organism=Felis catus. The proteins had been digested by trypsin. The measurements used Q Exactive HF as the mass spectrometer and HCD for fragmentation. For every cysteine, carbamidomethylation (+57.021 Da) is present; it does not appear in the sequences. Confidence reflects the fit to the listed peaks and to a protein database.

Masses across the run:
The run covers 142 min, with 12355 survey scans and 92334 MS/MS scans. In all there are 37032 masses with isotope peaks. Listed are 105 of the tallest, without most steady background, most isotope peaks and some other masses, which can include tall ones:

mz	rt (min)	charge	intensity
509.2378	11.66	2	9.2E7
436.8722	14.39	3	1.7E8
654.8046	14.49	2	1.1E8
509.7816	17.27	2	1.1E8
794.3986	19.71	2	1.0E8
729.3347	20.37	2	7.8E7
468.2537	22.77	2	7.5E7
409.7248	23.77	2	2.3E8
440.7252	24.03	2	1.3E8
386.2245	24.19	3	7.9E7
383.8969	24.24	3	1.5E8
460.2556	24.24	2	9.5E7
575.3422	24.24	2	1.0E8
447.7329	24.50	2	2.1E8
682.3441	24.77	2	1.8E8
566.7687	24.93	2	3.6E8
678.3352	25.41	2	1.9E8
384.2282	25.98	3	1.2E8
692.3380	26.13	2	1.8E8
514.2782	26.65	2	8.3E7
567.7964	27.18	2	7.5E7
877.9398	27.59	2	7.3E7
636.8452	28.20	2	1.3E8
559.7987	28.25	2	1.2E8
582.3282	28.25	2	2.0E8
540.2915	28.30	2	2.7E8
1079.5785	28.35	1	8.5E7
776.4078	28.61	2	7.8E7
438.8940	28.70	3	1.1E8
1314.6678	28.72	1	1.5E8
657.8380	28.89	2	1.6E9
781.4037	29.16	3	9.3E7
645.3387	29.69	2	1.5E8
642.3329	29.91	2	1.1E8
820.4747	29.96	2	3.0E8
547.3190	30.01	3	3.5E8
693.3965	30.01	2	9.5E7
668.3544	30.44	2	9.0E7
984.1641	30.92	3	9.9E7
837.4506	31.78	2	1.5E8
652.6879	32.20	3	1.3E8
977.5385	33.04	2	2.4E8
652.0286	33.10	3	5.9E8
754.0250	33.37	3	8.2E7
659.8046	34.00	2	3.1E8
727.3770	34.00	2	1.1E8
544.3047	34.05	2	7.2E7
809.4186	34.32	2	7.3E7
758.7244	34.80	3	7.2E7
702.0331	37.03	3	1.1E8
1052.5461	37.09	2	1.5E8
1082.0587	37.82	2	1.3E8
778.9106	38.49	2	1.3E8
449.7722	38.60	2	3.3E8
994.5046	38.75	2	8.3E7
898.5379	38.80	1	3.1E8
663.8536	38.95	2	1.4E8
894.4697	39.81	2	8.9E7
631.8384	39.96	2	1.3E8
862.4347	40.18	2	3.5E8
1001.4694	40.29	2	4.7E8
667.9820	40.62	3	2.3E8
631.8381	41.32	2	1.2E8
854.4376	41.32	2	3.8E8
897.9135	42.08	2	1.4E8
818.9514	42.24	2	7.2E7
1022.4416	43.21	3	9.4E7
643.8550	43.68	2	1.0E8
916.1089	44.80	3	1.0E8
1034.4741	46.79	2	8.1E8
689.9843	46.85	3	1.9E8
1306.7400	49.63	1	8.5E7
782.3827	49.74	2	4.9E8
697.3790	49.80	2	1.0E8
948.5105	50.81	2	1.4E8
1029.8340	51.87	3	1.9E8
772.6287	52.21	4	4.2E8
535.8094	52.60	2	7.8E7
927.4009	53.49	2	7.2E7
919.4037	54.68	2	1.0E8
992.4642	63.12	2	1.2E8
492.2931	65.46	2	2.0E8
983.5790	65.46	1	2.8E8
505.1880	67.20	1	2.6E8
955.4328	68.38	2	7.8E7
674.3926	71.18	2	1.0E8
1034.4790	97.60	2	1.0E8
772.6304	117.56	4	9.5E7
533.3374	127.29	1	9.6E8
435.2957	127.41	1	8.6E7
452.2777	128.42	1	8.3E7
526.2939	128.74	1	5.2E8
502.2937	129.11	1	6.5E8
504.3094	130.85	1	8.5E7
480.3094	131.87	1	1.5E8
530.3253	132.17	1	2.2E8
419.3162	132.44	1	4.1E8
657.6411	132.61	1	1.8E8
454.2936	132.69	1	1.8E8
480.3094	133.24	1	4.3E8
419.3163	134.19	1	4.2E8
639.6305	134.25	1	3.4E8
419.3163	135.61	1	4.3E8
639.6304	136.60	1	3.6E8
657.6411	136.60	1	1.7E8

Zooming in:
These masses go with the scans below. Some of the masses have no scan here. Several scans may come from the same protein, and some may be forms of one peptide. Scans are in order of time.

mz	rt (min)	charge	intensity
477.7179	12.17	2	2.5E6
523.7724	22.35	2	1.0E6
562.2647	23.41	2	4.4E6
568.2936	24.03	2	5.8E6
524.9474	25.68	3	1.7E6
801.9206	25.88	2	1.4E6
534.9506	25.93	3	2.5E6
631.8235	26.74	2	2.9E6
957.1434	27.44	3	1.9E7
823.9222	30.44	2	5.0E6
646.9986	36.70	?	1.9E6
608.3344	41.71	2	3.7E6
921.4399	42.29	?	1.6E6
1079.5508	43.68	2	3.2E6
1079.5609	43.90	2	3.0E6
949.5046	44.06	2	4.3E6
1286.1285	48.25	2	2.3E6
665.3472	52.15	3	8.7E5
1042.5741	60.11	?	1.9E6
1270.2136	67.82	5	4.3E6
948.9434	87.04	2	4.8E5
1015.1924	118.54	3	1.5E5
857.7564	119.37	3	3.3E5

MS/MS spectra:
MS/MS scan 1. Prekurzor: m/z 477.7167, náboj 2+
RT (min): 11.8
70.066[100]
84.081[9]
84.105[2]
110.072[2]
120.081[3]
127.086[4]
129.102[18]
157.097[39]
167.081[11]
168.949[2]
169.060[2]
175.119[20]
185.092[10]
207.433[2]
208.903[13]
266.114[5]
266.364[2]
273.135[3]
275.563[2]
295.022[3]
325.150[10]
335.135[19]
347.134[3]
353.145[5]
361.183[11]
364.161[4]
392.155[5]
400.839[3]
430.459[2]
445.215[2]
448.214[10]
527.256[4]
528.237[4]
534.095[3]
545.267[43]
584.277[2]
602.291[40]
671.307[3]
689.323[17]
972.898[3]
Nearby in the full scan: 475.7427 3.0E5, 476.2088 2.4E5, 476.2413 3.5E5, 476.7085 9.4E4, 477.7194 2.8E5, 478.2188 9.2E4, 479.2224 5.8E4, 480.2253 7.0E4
Peak assignments: y1 (175.119), y3 (361.183), y4 (448.214), y5 (545.267), y5++ (273.135), y6 (602.291), y7 (689.323), b2 (169.060), b3 (266.114), b4 (353.145), y5-H2O (527.256), y5-NH3 (528.237), y6-H2O (584.277), y7-H2O (671.307), b4-H2O (335.135), b5-H2O (392.155), a4 (325.150), int PS-CO (157.097), int PS-H2O (167.081), int PS (185.092), imm P (70.066)
Proposed sequence: [Gln->pyro-Glu]-QGPSGPSGER
Est. probability: 99%
Source protein: Collagen type I alpha 1 chain (COL1A1, A0ABI7YWL3)

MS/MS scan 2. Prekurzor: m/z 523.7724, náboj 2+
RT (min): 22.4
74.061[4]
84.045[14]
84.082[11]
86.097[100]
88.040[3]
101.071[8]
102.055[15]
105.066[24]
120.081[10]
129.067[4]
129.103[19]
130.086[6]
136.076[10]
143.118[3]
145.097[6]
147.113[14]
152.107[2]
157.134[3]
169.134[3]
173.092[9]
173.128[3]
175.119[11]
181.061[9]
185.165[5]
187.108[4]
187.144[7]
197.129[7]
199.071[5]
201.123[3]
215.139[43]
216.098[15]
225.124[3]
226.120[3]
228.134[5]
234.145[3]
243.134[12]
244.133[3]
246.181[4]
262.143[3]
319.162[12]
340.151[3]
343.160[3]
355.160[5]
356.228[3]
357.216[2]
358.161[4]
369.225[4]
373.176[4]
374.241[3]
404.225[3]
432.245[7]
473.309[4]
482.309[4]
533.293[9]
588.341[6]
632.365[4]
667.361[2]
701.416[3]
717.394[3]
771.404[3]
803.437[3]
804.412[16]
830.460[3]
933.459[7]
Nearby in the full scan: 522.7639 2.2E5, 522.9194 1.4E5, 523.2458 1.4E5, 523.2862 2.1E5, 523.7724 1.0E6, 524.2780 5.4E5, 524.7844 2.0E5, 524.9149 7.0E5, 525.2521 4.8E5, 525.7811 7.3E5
Peak assignments: y1 (147.113), y2 (262.143), y3 (319.162), y4 (432.245), y5 (533.293), y6 (632.365), y8 (804.412), y9 (933.459), b2 (243.134), y1-H2O (129.103), y1-NH3 (130.086), b2-H2O (225.124), a2 (215.139), int VT-CO (173.128), int VT (201.123), imm T (74.061), imm E-H2O (84.045), imm K-NH3 (84.082), imm L/I (86.097), imm D (88.040), imm E (102.055)
Proposed sequence: LEGDVTLGDK
Est. probability: 99%
Source protein: PDZ domain-containing protein (ALPK3, A0ABI7XKR1)
Probably co-isolated: SQELDVQVK/2 at m/z 523.28, with b2 (216.098), y2 (246.181), y3 (374.241), y4 (473.309), y6 (701.416), y7 (830.460)

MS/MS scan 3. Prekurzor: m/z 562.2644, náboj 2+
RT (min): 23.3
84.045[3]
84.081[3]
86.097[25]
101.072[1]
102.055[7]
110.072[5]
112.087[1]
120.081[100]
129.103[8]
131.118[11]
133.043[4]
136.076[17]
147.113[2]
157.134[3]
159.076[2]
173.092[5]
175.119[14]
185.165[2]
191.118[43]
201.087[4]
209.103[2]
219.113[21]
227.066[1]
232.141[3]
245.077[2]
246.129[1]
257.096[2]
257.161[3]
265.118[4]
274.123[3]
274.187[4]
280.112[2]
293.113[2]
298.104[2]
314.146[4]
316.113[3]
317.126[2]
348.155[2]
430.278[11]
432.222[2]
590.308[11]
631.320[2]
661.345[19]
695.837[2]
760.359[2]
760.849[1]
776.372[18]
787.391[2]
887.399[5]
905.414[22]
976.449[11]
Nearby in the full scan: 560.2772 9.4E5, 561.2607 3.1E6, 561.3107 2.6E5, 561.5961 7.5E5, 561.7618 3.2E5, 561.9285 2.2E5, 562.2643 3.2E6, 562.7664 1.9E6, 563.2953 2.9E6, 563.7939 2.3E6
Peak assignments: y1 (175.119), y2 (274.187), y4 (430.278), y5 (590.308), y6 (661.345), y7 (776.372), y8 (905.414), y9 (976.449), b2 (219.113), b3 (348.155), y2-NH3 (257.161), y8-H2O (887.399), a2 (191.118), int AE-CO (173.092), int AE (201.087), int ED-H2O (227.066), int ED (245.077), int AED-H2O (298.104), int AED (316.113), int CGV (317.126), imm E-H2O (84.045), imm E (102.055), imm R-NH3 (112.087), imm F (120.081), imm C(cam) (133.043)
Proposed sequence: FAEDACGVVR
Est. probability: 99%
Source protein: ADP-ribosyl cyclase/cyclic ADP-ribose hydrolase 1 (CD38, A0ABI7YHT3)

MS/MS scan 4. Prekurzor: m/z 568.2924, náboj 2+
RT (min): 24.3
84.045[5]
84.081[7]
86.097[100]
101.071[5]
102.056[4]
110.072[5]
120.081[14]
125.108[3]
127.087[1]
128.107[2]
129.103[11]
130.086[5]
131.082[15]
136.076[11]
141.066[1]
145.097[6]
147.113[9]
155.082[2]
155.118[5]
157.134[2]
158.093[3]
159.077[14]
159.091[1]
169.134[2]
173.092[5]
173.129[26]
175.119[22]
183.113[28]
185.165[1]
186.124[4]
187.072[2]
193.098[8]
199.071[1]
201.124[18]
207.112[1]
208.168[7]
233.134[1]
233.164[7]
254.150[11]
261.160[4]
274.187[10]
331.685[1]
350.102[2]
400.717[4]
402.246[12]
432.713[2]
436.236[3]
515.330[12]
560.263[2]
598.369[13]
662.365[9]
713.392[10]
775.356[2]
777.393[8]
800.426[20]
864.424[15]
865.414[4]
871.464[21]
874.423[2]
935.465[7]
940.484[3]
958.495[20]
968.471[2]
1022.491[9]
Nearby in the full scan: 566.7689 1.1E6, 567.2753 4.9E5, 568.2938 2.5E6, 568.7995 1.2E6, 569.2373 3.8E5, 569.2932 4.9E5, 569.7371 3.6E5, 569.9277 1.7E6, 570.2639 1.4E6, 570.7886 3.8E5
Peak assignments: y1 (175.119), y2 (274.187), y3 (402.246), y4 (515.330), y5 (662.365), y5++ (331.685), y6 (777.393), y7 (864.424), y7++ (432.713), y8 (935.465), y9 (1022.491), b2 (201.124), y1-NH3 (158.093), y5-CH4SO (598.369), y6-CH4SO (713.392), y7-CH4SO (800.426), y7-CH4SO++ (400.717), y8-CH4SO (871.464), y9-CH4SO (958.495), b2-H2O (183.113), b3-H2O (254.150), a2 (173.129), int SA-CO (131.082), int SA-H2O (141.066), int SA (159.077), int SDM[Oxidation] (350.102), imm Q-NH3 (84.045), imm L/I (86.097), imm Q (101.071)
Proposed sequence: LSASDM[Oxidation]LQVR
Est. probability: 99%
Source protein: WD repeat-containing protein 48 (WDR48, A0ABI7WWR5)

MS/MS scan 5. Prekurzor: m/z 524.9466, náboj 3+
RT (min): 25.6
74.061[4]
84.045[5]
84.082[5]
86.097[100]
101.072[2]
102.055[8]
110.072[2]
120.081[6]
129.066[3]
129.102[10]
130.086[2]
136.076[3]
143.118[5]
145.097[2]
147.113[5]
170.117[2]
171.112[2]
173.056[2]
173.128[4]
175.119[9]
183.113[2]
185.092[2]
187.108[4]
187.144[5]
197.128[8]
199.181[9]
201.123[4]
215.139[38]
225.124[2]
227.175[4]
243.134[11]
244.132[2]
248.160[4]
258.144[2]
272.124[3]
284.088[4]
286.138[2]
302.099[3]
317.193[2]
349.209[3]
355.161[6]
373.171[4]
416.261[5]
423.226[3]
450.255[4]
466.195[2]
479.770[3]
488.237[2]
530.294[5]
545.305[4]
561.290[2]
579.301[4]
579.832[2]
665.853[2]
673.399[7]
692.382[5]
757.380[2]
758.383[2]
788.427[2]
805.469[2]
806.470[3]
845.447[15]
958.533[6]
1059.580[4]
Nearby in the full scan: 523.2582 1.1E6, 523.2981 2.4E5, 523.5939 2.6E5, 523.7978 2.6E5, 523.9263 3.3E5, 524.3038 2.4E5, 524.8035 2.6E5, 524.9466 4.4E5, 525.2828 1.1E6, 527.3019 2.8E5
Compared with scan 2, this peptide measures about 526.29 Da heavier. Shared peaks include scan 2's b2. Moved by the same mass: scan 2's y1 to 673.399 (y6 here), y2 to 788.427 (y7 here), y3 to 845.447 (y8 here), y4 to 958.533 (y9 here), y5 to 1059.580 (y10 here).
Peak assignments: y1 (175.119), y3 (317.193), y4 (416.261), y5 (545.305), y6 (673.399), y7 (788.427), y8 (845.447), y8++ (423.226), y9 (958.533), y9++ (479.770), y10 (1059.580), y10++ (530.294), y11++ (579.832), y13++ (665.853), b2 (243.134), b2-H2O (225.124), a2 (215.139), int LG-CO (143.118), int LG (171.112), int GD (173.056), int VT-CO (173.128), int VT-H2O (183.113), int VT (201.123), int DK (244.132), int KE (258.144), int GDV (272.124), int EGD-H2O (284.088), int LGD (286.138), int EGD (302.099), int DKE-H2O (355.161), int DKE (373.171), imm T (74.061), imm E-H2O (84.045), imm K-NH3 (84.082), imm L/I (86.097), imm E (102.055)
Proposed sequence: LEGDVTLGDKEVAAR
Est. probability: 99%
Source protein: PDZ domain-containing protein (ALPK3, A0ABI7XKR1)

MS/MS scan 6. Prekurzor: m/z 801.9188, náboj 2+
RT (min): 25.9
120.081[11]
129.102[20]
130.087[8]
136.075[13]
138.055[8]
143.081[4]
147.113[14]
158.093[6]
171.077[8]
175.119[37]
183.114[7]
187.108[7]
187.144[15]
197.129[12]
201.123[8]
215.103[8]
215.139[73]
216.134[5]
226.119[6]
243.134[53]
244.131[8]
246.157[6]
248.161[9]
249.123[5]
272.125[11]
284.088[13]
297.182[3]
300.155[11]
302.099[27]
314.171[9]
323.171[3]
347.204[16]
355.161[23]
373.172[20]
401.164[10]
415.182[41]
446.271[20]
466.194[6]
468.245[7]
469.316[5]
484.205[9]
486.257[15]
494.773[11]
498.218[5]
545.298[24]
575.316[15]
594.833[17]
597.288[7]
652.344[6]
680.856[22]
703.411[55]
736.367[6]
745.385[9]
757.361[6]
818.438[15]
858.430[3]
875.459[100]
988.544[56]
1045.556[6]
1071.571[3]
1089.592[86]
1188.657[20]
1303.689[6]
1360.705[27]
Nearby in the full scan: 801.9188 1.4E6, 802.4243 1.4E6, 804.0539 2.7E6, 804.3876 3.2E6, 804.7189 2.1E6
Relative to scan 2, this peptide measures about 556.29 Da heavier. Shared peaks include scan 2's b2. Shifted by that mass: scan 2's y1 to 703.411 (y6 here), y2 to 818.438 (y7 here), y3 to 875.459 (y8 here), y4 to 988.544 (y9 here), y5 to 1089.592 (y10 here).
Peak assignments: y1 (175.119), y2 (246.157), y3 (347.204), y4 (446.271), y5 (575.316), y6 (703.411), y7 (818.438), y8 (875.459), y9 (988.544), y9++ (494.773), y10 (1089.592), y10++ (545.298), y11 (1188.657), y11++ (594.833), y12 (1303.689), y12++ (652.344), y13 (1360.705), y13++ (680.856), y14++ (745.385), b2 (243.134), b3 (300.155), b4 (415.182), y1-NH3 (158.093), y8-NH3 (858.430), y9-NH3++ (486.257), y10-H2O (1071.571), y14-H2O++ (736.367), b6-H2O (597.288), a2 (215.139), int VT-H2O (183.114), int DV-CO (187.108), int VT (201.123), int DV (215.103), int DK-CO (216.134), int DK (244.131), int GDV (272.125), int EGD-H2O (284.088), int EGD (302.099), int DKE-H2O (355.161), int DKE (373.172), int EGDV (401.164)
Proposed sequence: LEGDVTLGDKEVTAR
Est. probability: 99%
Source protein: PDZ domain-containing protein (ALPK3, A0ABI7XKR1)

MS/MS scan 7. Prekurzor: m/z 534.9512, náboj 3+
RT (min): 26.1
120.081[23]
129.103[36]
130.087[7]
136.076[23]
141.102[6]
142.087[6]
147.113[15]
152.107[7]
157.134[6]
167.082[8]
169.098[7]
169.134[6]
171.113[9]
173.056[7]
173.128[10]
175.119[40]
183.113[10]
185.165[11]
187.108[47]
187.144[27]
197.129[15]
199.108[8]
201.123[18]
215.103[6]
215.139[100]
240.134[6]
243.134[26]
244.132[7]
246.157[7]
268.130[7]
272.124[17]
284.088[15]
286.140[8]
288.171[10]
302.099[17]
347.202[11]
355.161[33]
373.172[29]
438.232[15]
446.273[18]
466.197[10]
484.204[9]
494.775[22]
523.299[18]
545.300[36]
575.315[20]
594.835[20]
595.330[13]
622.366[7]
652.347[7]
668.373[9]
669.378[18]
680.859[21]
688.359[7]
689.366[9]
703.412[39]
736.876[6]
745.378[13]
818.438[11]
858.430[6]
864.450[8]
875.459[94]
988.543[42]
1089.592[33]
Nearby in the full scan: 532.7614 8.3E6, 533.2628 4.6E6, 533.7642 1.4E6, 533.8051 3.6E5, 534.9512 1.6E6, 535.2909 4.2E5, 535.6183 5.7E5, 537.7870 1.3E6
Same neutral mass as scan 6, at another charge and at about the same time. The peaks in common include that scan's y9, y9++, y10, y10++, y11++, y12++, y13++ and y14++.
Peak assignments: y1 (175.119), y2 (246.157), y3 (347.202), y4 (446.273), y5 (575.315), y6 (703.412), y7 (818.438), y8 (875.459), y8++ (438.232), y9 (988.543), y9++ (494.775), y10 (1089.592), y10++ (545.300), y11++ (594.835), y12++ (652.347), y13++ (680.859), y14++ (745.378), b2 (243.134), y8-NH3 (858.430), a2 (215.139), int LG (171.113), int GD (173.056), int VT-CO (173.128), int VT-H2O (183.113), int DV-CO (187.108), int VT (201.123), int DV (215.103), int GDV (272.124), int EGD-H2O (284.088), int LGD (286.140), int EGD (302.099), int DKE-H2O (355.161), int DKE (373.172)
Proposed sequence: LEGDVTLGDKEVTAR
Est. probability: 99%
Source protein: PDZ domain-containing protein (ALPK3, A0ABI7XKR1)

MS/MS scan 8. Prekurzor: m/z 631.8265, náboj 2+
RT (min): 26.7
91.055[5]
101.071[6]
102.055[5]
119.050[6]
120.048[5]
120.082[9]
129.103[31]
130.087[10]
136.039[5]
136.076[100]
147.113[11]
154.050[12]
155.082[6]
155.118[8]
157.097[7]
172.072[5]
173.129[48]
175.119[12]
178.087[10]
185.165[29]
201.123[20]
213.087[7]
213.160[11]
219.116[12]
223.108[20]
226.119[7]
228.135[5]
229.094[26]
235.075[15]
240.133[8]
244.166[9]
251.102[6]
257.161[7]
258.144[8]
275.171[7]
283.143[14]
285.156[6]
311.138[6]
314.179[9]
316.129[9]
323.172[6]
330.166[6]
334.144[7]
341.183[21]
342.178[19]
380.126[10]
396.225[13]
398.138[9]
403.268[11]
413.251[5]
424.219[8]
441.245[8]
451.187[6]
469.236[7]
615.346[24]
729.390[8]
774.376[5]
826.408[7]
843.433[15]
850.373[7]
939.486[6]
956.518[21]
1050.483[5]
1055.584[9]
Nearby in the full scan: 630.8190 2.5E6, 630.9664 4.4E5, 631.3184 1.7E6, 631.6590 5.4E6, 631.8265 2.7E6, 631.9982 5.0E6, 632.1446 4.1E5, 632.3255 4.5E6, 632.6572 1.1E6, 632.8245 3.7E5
Peak assignments: y1 (147.113), y2 (244.166), b2 (201.123), b3 (330.166), y1-H2O (129.103), y1-NH3 (130.087), y7-NH3 (774.376), a2 (173.129), imm E (102.055)
Proposed sequence: SLEAAVDVSM[Oxidation]PK
Est. probability: 70%
Source protein: PDZ domain-containing protein (ALPK3, A0ABI7XKR1), if the peptide is right
Probably co-isolated: YSM[Oxidation]VGGNLVINNPDKQK/3 at m/z 631.66, with b2 (251.102), y2 (275.171), b3 (398.138), y3 (403.268), y5 (615.346), y6 (729.390), y7 (843.433), y8 (956.518), y9 (1055.584)

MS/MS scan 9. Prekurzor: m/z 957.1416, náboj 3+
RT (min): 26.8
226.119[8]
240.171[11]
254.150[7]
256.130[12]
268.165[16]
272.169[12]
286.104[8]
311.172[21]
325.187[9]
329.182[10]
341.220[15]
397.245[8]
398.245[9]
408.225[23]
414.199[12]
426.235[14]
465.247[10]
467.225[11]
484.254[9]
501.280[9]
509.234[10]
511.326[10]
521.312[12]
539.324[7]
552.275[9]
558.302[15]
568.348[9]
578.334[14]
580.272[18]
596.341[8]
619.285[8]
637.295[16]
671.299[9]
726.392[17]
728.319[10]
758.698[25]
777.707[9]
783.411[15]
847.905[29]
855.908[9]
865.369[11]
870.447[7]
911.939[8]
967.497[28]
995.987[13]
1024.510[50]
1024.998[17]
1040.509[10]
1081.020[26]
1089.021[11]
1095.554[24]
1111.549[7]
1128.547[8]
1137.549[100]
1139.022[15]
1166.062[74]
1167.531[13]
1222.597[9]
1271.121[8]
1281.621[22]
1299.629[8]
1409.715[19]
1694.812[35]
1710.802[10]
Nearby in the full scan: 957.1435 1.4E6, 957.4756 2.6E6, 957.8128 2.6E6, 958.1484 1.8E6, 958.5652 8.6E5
Peak assignments: y5 (501.280), y6 (558.302), y8 (726.392), y9 (783.411), y10 (870.447), y11 (967.497), y11++ (484.254), y12 (1024.510), y13 (1095.554), y15 (1281.621), y16 (1409.715), y19 (1694.812), y19++ (847.905), y21++ (911.939), y23++ (995.987), y25++ (1081.020), y26++ (1137.549), y27++ (1166.062), y28++ (1222.597), y29++ (1271.121), y30++ (1299.629), b4 (329.182), b5 (426.235), b6 (539.324), b7 (596.341), y26-H2O++ (1128.547), b3-H2O (254.150), b4-H2O (311.172), b5-H2O (408.225), b6-H2O (521.312), b7-H2O (578.334), a6 (511.326), a7 (568.348), int GPA (226.119), int TGP (256.130), int GPI (268.165), int P[Oxidation]GD (286.104), int GPIG (325.187), int P[Oxidation]GDK (414.199), int P[Oxidation]GPAGA (467.225), int P[Oxidation]P[Oxidation]GPAG (509.234)
Proposed sequence: GLTGPIGP[Oxidation]P[Oxidation]GPAGAP[Oxidation]GDKGEAGPSGPAGPTGAR
Est. probability: 70%
Source protein: Collagen type I alpha 1 chain (COL1A1, A0ABI7YWL3), if the peptide is right

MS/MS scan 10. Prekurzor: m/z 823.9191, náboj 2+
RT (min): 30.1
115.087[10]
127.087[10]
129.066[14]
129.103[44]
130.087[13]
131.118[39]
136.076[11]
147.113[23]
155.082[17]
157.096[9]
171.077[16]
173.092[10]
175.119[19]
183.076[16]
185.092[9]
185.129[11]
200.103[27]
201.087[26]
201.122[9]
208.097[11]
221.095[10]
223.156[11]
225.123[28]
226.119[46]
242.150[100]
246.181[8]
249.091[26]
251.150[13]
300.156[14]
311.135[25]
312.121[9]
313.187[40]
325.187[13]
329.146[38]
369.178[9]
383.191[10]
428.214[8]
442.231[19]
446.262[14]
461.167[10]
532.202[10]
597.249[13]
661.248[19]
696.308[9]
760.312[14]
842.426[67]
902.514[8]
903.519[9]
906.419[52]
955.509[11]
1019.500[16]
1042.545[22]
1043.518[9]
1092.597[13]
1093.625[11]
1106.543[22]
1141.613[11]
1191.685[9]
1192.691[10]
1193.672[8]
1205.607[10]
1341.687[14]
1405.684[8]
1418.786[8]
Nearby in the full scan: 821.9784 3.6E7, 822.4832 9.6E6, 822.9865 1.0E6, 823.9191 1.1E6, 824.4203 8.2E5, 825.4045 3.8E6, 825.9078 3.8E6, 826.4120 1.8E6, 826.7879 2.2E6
Peak assignments: y1 (147.113), y2 (246.181), y4 (446.262), y8 (906.419), y9 (1019.500), y10 (1106.543), y11 (1205.607), y13 (1405.684), b2 (242.150), b3 (313.187), b4 (442.231), y1-H2O (129.103), y1-NH3 (130.087), y8-CH4SO (842.426), y9-CH4SO (955.509), y10-CH4SO (1042.545), y11-CH4SO (1141.613), y13-CH4SO (1341.687), b2-NH3 (225.123), int AEV (300.156), int QAE-H2O (311.135), int QAE (329.146), int QAEV (428.214), int PSM[Oxidation]E (461.167), int PSM[Oxidation]EAE (661.248)
Proposed sequence: IQAEVSLPSM[Oxidation]EAEVK
Est. probability: 99%
Source protein: PDZ domain-containing protein (ALPK3, A0ABI7XKR1)

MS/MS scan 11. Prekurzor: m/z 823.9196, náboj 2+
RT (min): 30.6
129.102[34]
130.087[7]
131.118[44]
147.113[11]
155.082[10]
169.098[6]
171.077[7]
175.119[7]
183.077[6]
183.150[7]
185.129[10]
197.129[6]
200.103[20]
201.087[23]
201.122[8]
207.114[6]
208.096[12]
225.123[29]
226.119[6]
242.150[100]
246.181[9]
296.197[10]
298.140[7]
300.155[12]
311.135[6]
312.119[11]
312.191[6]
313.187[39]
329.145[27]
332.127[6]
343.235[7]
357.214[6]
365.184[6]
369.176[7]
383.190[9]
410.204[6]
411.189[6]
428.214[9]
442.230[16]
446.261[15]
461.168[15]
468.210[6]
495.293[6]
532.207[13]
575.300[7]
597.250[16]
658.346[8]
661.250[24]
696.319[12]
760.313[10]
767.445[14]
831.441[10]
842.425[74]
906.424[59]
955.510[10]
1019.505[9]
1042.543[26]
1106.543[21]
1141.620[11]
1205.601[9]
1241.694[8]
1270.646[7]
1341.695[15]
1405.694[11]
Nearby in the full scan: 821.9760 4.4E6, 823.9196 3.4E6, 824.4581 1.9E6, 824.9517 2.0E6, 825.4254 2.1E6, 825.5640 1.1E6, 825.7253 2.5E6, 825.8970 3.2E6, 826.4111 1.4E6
The same precursor as scan 10. Recurring here: that scan's y1, y2, y4, y8, y9, y10, y11 and y13.
Peak assignments: y1 (147.113), y2 (246.181), y4 (446.261), y5 (575.300), y8 (906.424), y9 (1019.505), y10 (1106.543), y11 (1205.601), y13 (1405.694), b2 (242.150), b3 (313.187), b4 (442.230), y1-H2O (129.102), y1-NH3 (130.087), y3-H2O (357.214), y8-CH4SO (842.425), y9-CH4SO (955.510), y10-CH4SO (1042.543), y12-CH4SO (1270.646), y13-CH4SO (1341.695), b2-NH3 (225.123), int AEV (300.155), int QAE-H2O (311.135), int QAE (329.145), int PSM[Oxidation] (332.127), int QAEV (428.214), int PSM[Oxidation]E (461.168), int PSM[Oxidation]EA (532.207), int PSM[Oxidation]EAE (661.250)
Proposed sequence: IQAEVSLPSM[Oxidation]EAEVK
Est. probability: 99%
Source protein: PDZ domain-containing protein (ALPK3, A0ABI7XKR1)

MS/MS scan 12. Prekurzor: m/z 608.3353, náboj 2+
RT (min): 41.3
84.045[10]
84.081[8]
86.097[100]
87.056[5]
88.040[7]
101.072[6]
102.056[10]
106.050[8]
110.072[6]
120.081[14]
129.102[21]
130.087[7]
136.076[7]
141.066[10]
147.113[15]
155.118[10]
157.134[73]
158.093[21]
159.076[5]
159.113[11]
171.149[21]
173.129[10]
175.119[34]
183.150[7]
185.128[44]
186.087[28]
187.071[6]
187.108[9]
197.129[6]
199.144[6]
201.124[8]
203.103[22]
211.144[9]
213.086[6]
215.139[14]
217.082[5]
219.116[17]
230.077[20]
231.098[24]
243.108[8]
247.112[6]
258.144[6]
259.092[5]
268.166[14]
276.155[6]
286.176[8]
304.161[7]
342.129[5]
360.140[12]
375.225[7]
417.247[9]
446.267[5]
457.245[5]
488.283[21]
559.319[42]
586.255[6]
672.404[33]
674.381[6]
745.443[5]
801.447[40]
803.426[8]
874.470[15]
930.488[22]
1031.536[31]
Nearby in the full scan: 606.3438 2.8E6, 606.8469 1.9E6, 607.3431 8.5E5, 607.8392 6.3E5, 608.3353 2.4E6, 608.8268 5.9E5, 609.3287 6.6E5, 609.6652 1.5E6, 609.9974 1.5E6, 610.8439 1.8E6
Peak assignments: y1 (175.119), y2 (304.161), y3 (417.247), y4 (488.283), y5 (559.319), y6 (672.404), y7 (801.447), y8 (930.488), y9 (1031.536), b2 (185.128), b3 (286.176), y1-NH3 (158.093), b3-H2O (268.166), a2 (157.134), int LT-H2O (197.129), int TE-CO (203.103), int TE-H2O (213.086), int LT (215.139), int TE (231.098), int EE (259.092), int TEE-H2O (342.129), int TEE (360.140), imm E-H2O (84.045), imm L/I (86.097), imm E (102.056)
Proposed sequence: ALTEELAALER
Est. probability: 99%
Source protein: Estradiol 17-beta-dehydrogenase 11 (HSD17B11, A0ABI7YRL8)

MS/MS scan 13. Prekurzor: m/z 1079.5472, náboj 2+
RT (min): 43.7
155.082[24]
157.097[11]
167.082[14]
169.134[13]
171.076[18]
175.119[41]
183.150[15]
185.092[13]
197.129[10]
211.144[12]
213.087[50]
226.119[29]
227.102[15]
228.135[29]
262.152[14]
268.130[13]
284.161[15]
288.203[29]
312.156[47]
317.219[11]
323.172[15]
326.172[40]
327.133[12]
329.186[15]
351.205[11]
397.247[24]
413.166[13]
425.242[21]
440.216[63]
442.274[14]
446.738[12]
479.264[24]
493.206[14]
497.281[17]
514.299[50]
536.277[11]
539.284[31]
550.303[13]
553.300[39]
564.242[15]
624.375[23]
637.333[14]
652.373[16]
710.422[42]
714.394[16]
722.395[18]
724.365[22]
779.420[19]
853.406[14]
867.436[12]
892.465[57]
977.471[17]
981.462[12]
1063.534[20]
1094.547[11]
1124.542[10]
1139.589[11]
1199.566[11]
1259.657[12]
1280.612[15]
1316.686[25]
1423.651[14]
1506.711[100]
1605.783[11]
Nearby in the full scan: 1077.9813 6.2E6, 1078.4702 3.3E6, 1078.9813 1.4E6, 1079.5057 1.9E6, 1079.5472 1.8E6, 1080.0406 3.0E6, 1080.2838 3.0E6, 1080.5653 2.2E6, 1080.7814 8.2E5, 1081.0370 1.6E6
Peak assignments: y3 (351.205), y5 (479.264), y6 (550.303), y7 (637.333), y8 (724.365), y9 (853.406), y10 (981.462), y11 (1094.547), y13 (1280.612), y15 (1506.711), y16 (1605.783), y17++ (867.436), b2 (211.144), b3 (326.172), b4 (425.242), b5 (553.300), b6 (652.373), b5-NH3 (536.277), a2 (183.150), a4 (397.247), a6 (624.375), int PDV (312.156), int PEGE (413.166), int PDVQ (440.216), int PDVQV (539.284)
Proposed sequence: LPDVQVPEGELQESSAGAGFK
Est. probability: 99%
Source protein: PDZ domain-containing protein (ALPK3, A0ABI7XKR1)

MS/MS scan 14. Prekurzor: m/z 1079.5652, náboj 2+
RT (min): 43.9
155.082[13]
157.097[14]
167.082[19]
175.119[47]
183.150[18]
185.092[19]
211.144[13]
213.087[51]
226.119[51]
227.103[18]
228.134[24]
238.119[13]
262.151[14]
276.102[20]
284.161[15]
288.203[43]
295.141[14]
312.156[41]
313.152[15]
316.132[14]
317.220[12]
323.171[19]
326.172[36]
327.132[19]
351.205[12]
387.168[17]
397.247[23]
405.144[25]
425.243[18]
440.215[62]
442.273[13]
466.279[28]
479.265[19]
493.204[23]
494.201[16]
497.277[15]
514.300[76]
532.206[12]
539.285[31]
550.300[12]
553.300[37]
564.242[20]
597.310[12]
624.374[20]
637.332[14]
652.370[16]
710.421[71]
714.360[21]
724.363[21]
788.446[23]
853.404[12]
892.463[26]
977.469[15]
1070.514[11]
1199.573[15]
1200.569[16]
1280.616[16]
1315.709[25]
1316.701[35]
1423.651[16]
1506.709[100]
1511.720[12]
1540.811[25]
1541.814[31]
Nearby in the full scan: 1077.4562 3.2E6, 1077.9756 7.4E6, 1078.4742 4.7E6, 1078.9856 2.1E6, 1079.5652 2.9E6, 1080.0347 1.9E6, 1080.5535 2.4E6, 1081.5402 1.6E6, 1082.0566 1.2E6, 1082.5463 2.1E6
Same precursor as scan 13 and at about the same time. Shared peaks include scan 13's y3, y5, y6, y7, y8, y9, y13 and y15.
Peak assignments: y3 (351.205), y5 (479.265), y6 (550.300), y7 (637.332), y8 (724.363), y9 (853.404), y13 (1280.616), y15 (1506.709), b2 (211.144), b3 (326.172), b4 (425.243), b5 (553.300), b6 (652.370), a2 (183.150), a4 (397.247), a6 (624.374), int PDV (312.156), int PDVQ (440.215), int PDVQV (539.285)
Proposed sequence: LPDVQVPEGELQESSAGAGFK
Est. probability: 90%
Source protein: PDZ domain-containing protein (ALPK3, A0ABI7XKR1)

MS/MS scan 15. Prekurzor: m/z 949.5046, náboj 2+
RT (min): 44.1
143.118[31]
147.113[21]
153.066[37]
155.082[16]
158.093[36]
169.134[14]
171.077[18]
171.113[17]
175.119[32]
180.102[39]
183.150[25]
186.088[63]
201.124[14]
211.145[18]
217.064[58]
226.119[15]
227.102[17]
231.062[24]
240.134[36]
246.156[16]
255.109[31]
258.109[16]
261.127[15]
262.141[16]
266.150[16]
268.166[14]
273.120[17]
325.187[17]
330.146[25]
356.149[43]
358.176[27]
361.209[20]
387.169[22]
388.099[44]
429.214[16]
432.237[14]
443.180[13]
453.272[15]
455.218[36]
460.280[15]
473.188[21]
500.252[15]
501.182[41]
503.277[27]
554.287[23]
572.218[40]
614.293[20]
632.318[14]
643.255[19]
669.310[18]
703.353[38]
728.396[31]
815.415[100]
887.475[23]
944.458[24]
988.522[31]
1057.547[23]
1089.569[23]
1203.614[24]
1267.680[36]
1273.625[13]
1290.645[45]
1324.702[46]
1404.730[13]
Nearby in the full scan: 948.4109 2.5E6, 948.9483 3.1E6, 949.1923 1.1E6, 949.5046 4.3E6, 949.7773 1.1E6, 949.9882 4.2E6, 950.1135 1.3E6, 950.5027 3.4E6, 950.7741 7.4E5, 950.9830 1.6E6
Peak assignments: y1 (147.113), y2 (262.141), y3 (361.209), y4 (460.280), y7 (815.415), y8 (944.458), y9 (1057.547), y11 (1267.680), y12 (1324.702), b2 (186.088), b3 (273.120), b3-H2O (255.109), a2 (158.093), int LGP (268.166), int EPE (356.149), int PILE (453.272), int PEEV (455.218), int PEEVV (554.287), int PEEVVD (669.310)
Proposed sequence: NASTSLGPILEPEEVVDK
Est. probability: 99%
Source protein: Estradiol 17-beta-dehydrogenase 11 (HSD17B11, A0ABI7YRL8)

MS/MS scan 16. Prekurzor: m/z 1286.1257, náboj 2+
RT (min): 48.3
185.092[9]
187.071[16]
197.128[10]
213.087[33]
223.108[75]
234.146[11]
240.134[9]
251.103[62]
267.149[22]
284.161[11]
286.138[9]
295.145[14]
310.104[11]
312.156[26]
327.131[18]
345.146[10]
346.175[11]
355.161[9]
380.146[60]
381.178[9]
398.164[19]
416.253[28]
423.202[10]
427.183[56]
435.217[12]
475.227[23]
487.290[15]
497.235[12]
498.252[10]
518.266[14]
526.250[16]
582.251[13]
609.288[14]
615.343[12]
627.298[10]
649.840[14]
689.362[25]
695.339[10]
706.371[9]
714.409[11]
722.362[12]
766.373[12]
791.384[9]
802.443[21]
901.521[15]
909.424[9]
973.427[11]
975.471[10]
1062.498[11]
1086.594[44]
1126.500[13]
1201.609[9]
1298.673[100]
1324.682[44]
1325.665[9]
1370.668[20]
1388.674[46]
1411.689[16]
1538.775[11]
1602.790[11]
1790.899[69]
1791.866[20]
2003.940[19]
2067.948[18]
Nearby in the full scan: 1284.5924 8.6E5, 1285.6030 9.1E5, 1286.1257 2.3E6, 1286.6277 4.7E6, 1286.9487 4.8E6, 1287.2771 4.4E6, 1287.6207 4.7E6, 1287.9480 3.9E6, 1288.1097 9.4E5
Peak assignments: y4 (416.253), y5 (487.290), y6 (615.343), y7 (714.409), y13 (1388.674), y15 (1602.790), b2 (187.071), b3 (286.138), y13-H2O (1370.668), b4-H2O (355.161), b20-NH3 (2067.948)
Proposed sequence: GEVSAPDVDVTLPSVEM[Oxidation]DVQAPTAK
Est. probability: 90%
Source protein: PDZ domain-containing protein (ALPK3, A0ABI7XKR1)

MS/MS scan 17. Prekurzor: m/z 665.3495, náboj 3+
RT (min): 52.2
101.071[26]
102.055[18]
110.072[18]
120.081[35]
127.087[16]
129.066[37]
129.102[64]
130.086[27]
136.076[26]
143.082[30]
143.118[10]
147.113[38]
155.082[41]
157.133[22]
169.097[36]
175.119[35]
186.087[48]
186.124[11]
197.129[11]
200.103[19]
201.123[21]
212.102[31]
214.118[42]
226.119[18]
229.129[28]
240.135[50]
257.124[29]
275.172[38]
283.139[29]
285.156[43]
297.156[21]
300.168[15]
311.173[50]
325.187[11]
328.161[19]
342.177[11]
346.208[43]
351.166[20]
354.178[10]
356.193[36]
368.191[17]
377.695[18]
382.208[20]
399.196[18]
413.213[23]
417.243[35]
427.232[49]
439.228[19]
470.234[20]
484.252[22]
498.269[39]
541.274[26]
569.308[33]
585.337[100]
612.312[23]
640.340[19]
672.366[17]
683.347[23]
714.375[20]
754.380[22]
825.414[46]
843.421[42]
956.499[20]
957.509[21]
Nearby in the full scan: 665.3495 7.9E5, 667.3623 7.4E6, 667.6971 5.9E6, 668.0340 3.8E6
Peak assignments: y1 (147.113), y3 (275.172), y4 (346.208), y5 (417.243), y7 (585.337), y8 (714.375), y9 (843.421), y10 (956.499), b2 (129.066), b3 (186.087), b4 (257.124), b5 (328.161), b6 (399.196), b7 (470.234), b8 (541.274), b9 (612.312), b10 (683.347), b11 (754.380), b12 (825.414), y1-H2O (129.102), y1-NH3 (130.086), y2-NH3 (201.123), y9-H2O++ (413.213), a2 (101.071), a4 (229.129), a5 (300.168), int AA (143.082), int PA (169.097), int AGA (200.103), int AAA (214.118), int PAA (240.135), int AAAA (285.156), int PAAA (311.173), int PAAAG (368.191), int PAAAGA (439.228), imm E (102.055), y10 isotope (957.509)
Proposed sequence: GAGAAAAAAAAAAAALEEPAAAGAK
Est. probability: 99%
Source protein: Diacylglycerol kinase (DGKI, A0ABI7WXW2)

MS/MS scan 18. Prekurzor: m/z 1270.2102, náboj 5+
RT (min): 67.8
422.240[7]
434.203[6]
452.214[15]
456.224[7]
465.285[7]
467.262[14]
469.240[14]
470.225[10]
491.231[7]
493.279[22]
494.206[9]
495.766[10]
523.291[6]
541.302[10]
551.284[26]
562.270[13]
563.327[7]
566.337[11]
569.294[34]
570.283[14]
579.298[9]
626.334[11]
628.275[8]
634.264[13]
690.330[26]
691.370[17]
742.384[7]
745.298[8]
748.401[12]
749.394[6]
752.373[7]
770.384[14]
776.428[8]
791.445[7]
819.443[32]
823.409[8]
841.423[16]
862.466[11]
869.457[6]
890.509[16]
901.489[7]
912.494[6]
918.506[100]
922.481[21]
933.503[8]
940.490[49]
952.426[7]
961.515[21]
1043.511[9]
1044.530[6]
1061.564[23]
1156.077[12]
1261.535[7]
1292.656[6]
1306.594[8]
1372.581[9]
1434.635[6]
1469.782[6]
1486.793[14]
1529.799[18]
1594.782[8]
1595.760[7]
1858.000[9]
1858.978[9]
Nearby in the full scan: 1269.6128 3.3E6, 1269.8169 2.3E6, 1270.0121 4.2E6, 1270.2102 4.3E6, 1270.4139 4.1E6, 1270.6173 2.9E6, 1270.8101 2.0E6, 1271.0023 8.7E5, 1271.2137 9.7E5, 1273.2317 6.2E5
Peak assignments: no assignments
Proposed sequence: unknown

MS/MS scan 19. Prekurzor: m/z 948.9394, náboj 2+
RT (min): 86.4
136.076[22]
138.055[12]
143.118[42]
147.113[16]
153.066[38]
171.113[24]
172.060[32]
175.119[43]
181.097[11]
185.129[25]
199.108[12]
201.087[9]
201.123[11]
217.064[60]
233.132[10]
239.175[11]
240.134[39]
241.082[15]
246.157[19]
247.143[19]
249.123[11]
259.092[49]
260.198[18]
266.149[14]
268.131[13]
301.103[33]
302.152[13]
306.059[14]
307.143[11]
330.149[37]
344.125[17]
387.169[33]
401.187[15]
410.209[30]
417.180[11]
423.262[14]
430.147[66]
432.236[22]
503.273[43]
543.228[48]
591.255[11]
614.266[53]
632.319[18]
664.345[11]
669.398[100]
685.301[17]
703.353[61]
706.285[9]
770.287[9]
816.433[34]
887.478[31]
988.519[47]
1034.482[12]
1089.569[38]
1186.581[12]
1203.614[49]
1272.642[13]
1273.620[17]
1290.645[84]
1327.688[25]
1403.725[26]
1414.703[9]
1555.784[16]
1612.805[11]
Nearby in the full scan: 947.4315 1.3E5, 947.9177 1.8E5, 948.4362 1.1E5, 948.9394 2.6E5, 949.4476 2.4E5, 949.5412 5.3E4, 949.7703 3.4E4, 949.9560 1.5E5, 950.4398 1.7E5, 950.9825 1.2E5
Peak assignments: no assignments
Proposed sequence: none found

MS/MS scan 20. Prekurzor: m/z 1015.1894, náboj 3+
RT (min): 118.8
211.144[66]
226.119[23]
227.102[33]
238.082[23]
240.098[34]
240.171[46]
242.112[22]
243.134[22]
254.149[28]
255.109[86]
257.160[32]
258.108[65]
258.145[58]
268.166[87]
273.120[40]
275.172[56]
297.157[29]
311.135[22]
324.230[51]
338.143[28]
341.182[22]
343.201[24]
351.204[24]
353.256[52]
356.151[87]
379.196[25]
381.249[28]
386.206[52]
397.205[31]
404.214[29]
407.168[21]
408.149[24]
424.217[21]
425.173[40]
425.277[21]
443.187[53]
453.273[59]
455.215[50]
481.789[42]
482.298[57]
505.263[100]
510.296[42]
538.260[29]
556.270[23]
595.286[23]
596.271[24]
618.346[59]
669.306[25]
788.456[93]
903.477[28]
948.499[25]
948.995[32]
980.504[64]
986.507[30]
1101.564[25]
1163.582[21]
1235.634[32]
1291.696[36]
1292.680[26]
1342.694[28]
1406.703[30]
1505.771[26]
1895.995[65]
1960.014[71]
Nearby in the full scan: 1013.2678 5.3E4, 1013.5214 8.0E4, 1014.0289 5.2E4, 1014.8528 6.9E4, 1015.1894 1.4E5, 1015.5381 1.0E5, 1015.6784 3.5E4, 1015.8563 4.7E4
Peak assignments: y2 (275.172), y3 (404.214), y4 (505.263), y5 (618.346), y7 (788.456), y8 (903.477), y10 (1163.582), y11 (1291.696), y12 (1406.703), y13 (1505.771), y17 (1960.014), y17++ (980.504), y19++ (1101.564), b3 (273.120), y2-H2O (257.160), y2-NH3 (258.145), y3-H2O (386.206), y17-CH4SO (1895.995), y17-CH4SO++ (948.499), b3-H2O (255.109), b4-H2O (356.151), b5-H2O (443.187), b6-H2O (556.270), int PI (211.144), int EP (227.102), int EQ-H2O (240.098), int LE (243.134), int EQ (258.108), int LGP (268.166), int PIL (324.230), int VDK (343.201), int LGPI (381.249), int PILE (453.273), int PEEV (455.215), int PEEVVD (669.306), y17-CH4SO++ isotope (948.995)
Proposed sequence: NASTSLGPILEPEEVVDKLM[Oxidation]DGILTEQK picked at isotope +1
Est. probability: 90%
Source protein: Estradiol 17-beta-dehydrogenase 11 (HSD17B11, A0ABI7YRL8)

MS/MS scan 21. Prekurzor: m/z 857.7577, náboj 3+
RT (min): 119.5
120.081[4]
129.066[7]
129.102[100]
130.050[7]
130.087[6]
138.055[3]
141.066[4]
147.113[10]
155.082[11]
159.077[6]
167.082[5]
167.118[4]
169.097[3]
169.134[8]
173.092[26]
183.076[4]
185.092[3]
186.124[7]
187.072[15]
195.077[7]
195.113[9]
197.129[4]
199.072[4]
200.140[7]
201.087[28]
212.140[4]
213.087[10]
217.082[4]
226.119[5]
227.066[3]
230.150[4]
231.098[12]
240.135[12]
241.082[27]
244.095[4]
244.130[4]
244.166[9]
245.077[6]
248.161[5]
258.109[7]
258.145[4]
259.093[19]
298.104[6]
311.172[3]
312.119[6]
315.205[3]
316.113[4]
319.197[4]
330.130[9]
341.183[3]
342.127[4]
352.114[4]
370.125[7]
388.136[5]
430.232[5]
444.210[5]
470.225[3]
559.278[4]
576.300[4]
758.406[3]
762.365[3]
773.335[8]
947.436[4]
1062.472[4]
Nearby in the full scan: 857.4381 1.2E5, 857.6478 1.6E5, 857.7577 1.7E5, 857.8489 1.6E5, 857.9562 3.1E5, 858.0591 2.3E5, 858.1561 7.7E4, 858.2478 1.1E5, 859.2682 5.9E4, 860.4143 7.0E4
Peak assignments: y1 (147.113), y3 (319.197), b2 (187.072), b5 (444.210), y1-H2O (129.102), y1-NH3 (130.087), y2-H2O (200.140), a2 (159.077), a3 (258.145)
Proposed sequence: GEVSAPDVDVTLPSVEM[Oxidation]DVQAPTAK
Est. probability: 45%
Other contenders: QQFTEEEIYKDRDSQITAIEK (confidence 20%)
Another sequence also explains some of the peaks.
Source protein: PDZ domain-containing protein (ALPK3, A0ABI7XKR1), if the peptide is right

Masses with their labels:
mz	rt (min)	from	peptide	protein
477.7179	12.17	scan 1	[Gln->pyro-Glu]-QGPSGPSGER	COL1A1
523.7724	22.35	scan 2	LEGDVTLGDK	ALPK3
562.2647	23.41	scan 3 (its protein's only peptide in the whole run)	FAEDACGVVR	CD38 (rests on one peptide)
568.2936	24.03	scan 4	LSASDM[Oxidation]LQVR	WDR48
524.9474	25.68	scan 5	LEGDVTLGDKEVAAR	ALPK3
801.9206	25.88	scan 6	LEGDVTLGDKEVTAR	ALPK3
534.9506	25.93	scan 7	LEGDVTLGDKEVTAR	ALPK3
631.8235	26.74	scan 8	SLEAAVDVSM[Oxidation]PK (uncertain)	ALPK3, if the peptide is right
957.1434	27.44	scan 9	GLTGPIGP[Oxidation]P[Oxidation]GPAGAP[Oxidation]GDKGEAGPSGPAGPTGAR (uncertain)	COL1A1, if the peptide is right
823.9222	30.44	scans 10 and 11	IQAEVSLPSM[Oxidation]EAEVK	ALPK3
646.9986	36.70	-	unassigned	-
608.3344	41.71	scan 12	ALTEELAALER	HSD17B11
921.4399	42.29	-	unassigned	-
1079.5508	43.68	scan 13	LPDVQVPEGELQESSAGAGFK	ALPK3
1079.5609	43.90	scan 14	LPDVQVPEGELQESSAGAGFK	ALPK3
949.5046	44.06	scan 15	NASTSLGPILEPEEVVDK	HSD17B11
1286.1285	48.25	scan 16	GEVSAPDVDVTLPSVEM[Oxidation]DVQAPTAK	ALPK3
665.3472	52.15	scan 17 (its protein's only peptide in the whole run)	GAGAAAAAAAAAAAALEEPAAAGAK	DGKI (rests on one peptide)
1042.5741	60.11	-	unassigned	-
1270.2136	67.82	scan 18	unassigned	-
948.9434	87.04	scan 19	unassigned	-
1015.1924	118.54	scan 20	NASTSLGPILEPEEVVDKLM[Oxidation]DGILTEQK picked at isotope +1	HSD17B11
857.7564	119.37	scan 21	GEVSAPDVDVTLPSVEM[Oxidation]DVQAPTAK (only a guess)	ALPK3, if the peptide is right

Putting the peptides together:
- Scans 2, 5, 6, 7, 10, 11, 13, 14 and 16: 6 peptides of PDZ domain-containing protein (ALPK3, A0ABI7XKR1). These scans cover residues 832-846, 959-973, 1220-1240 and 1277-1316 of its 6246 residues. Scans 8 and 21 may belong here too.
- Scans 12, 15 and 20: 3 peptides of Estradiol 17-beta-dehydrogenase 11 (HSD17B11, A0ABI7YRL8). These scans cover residues 198-208 and 228-255 of its 309 residues.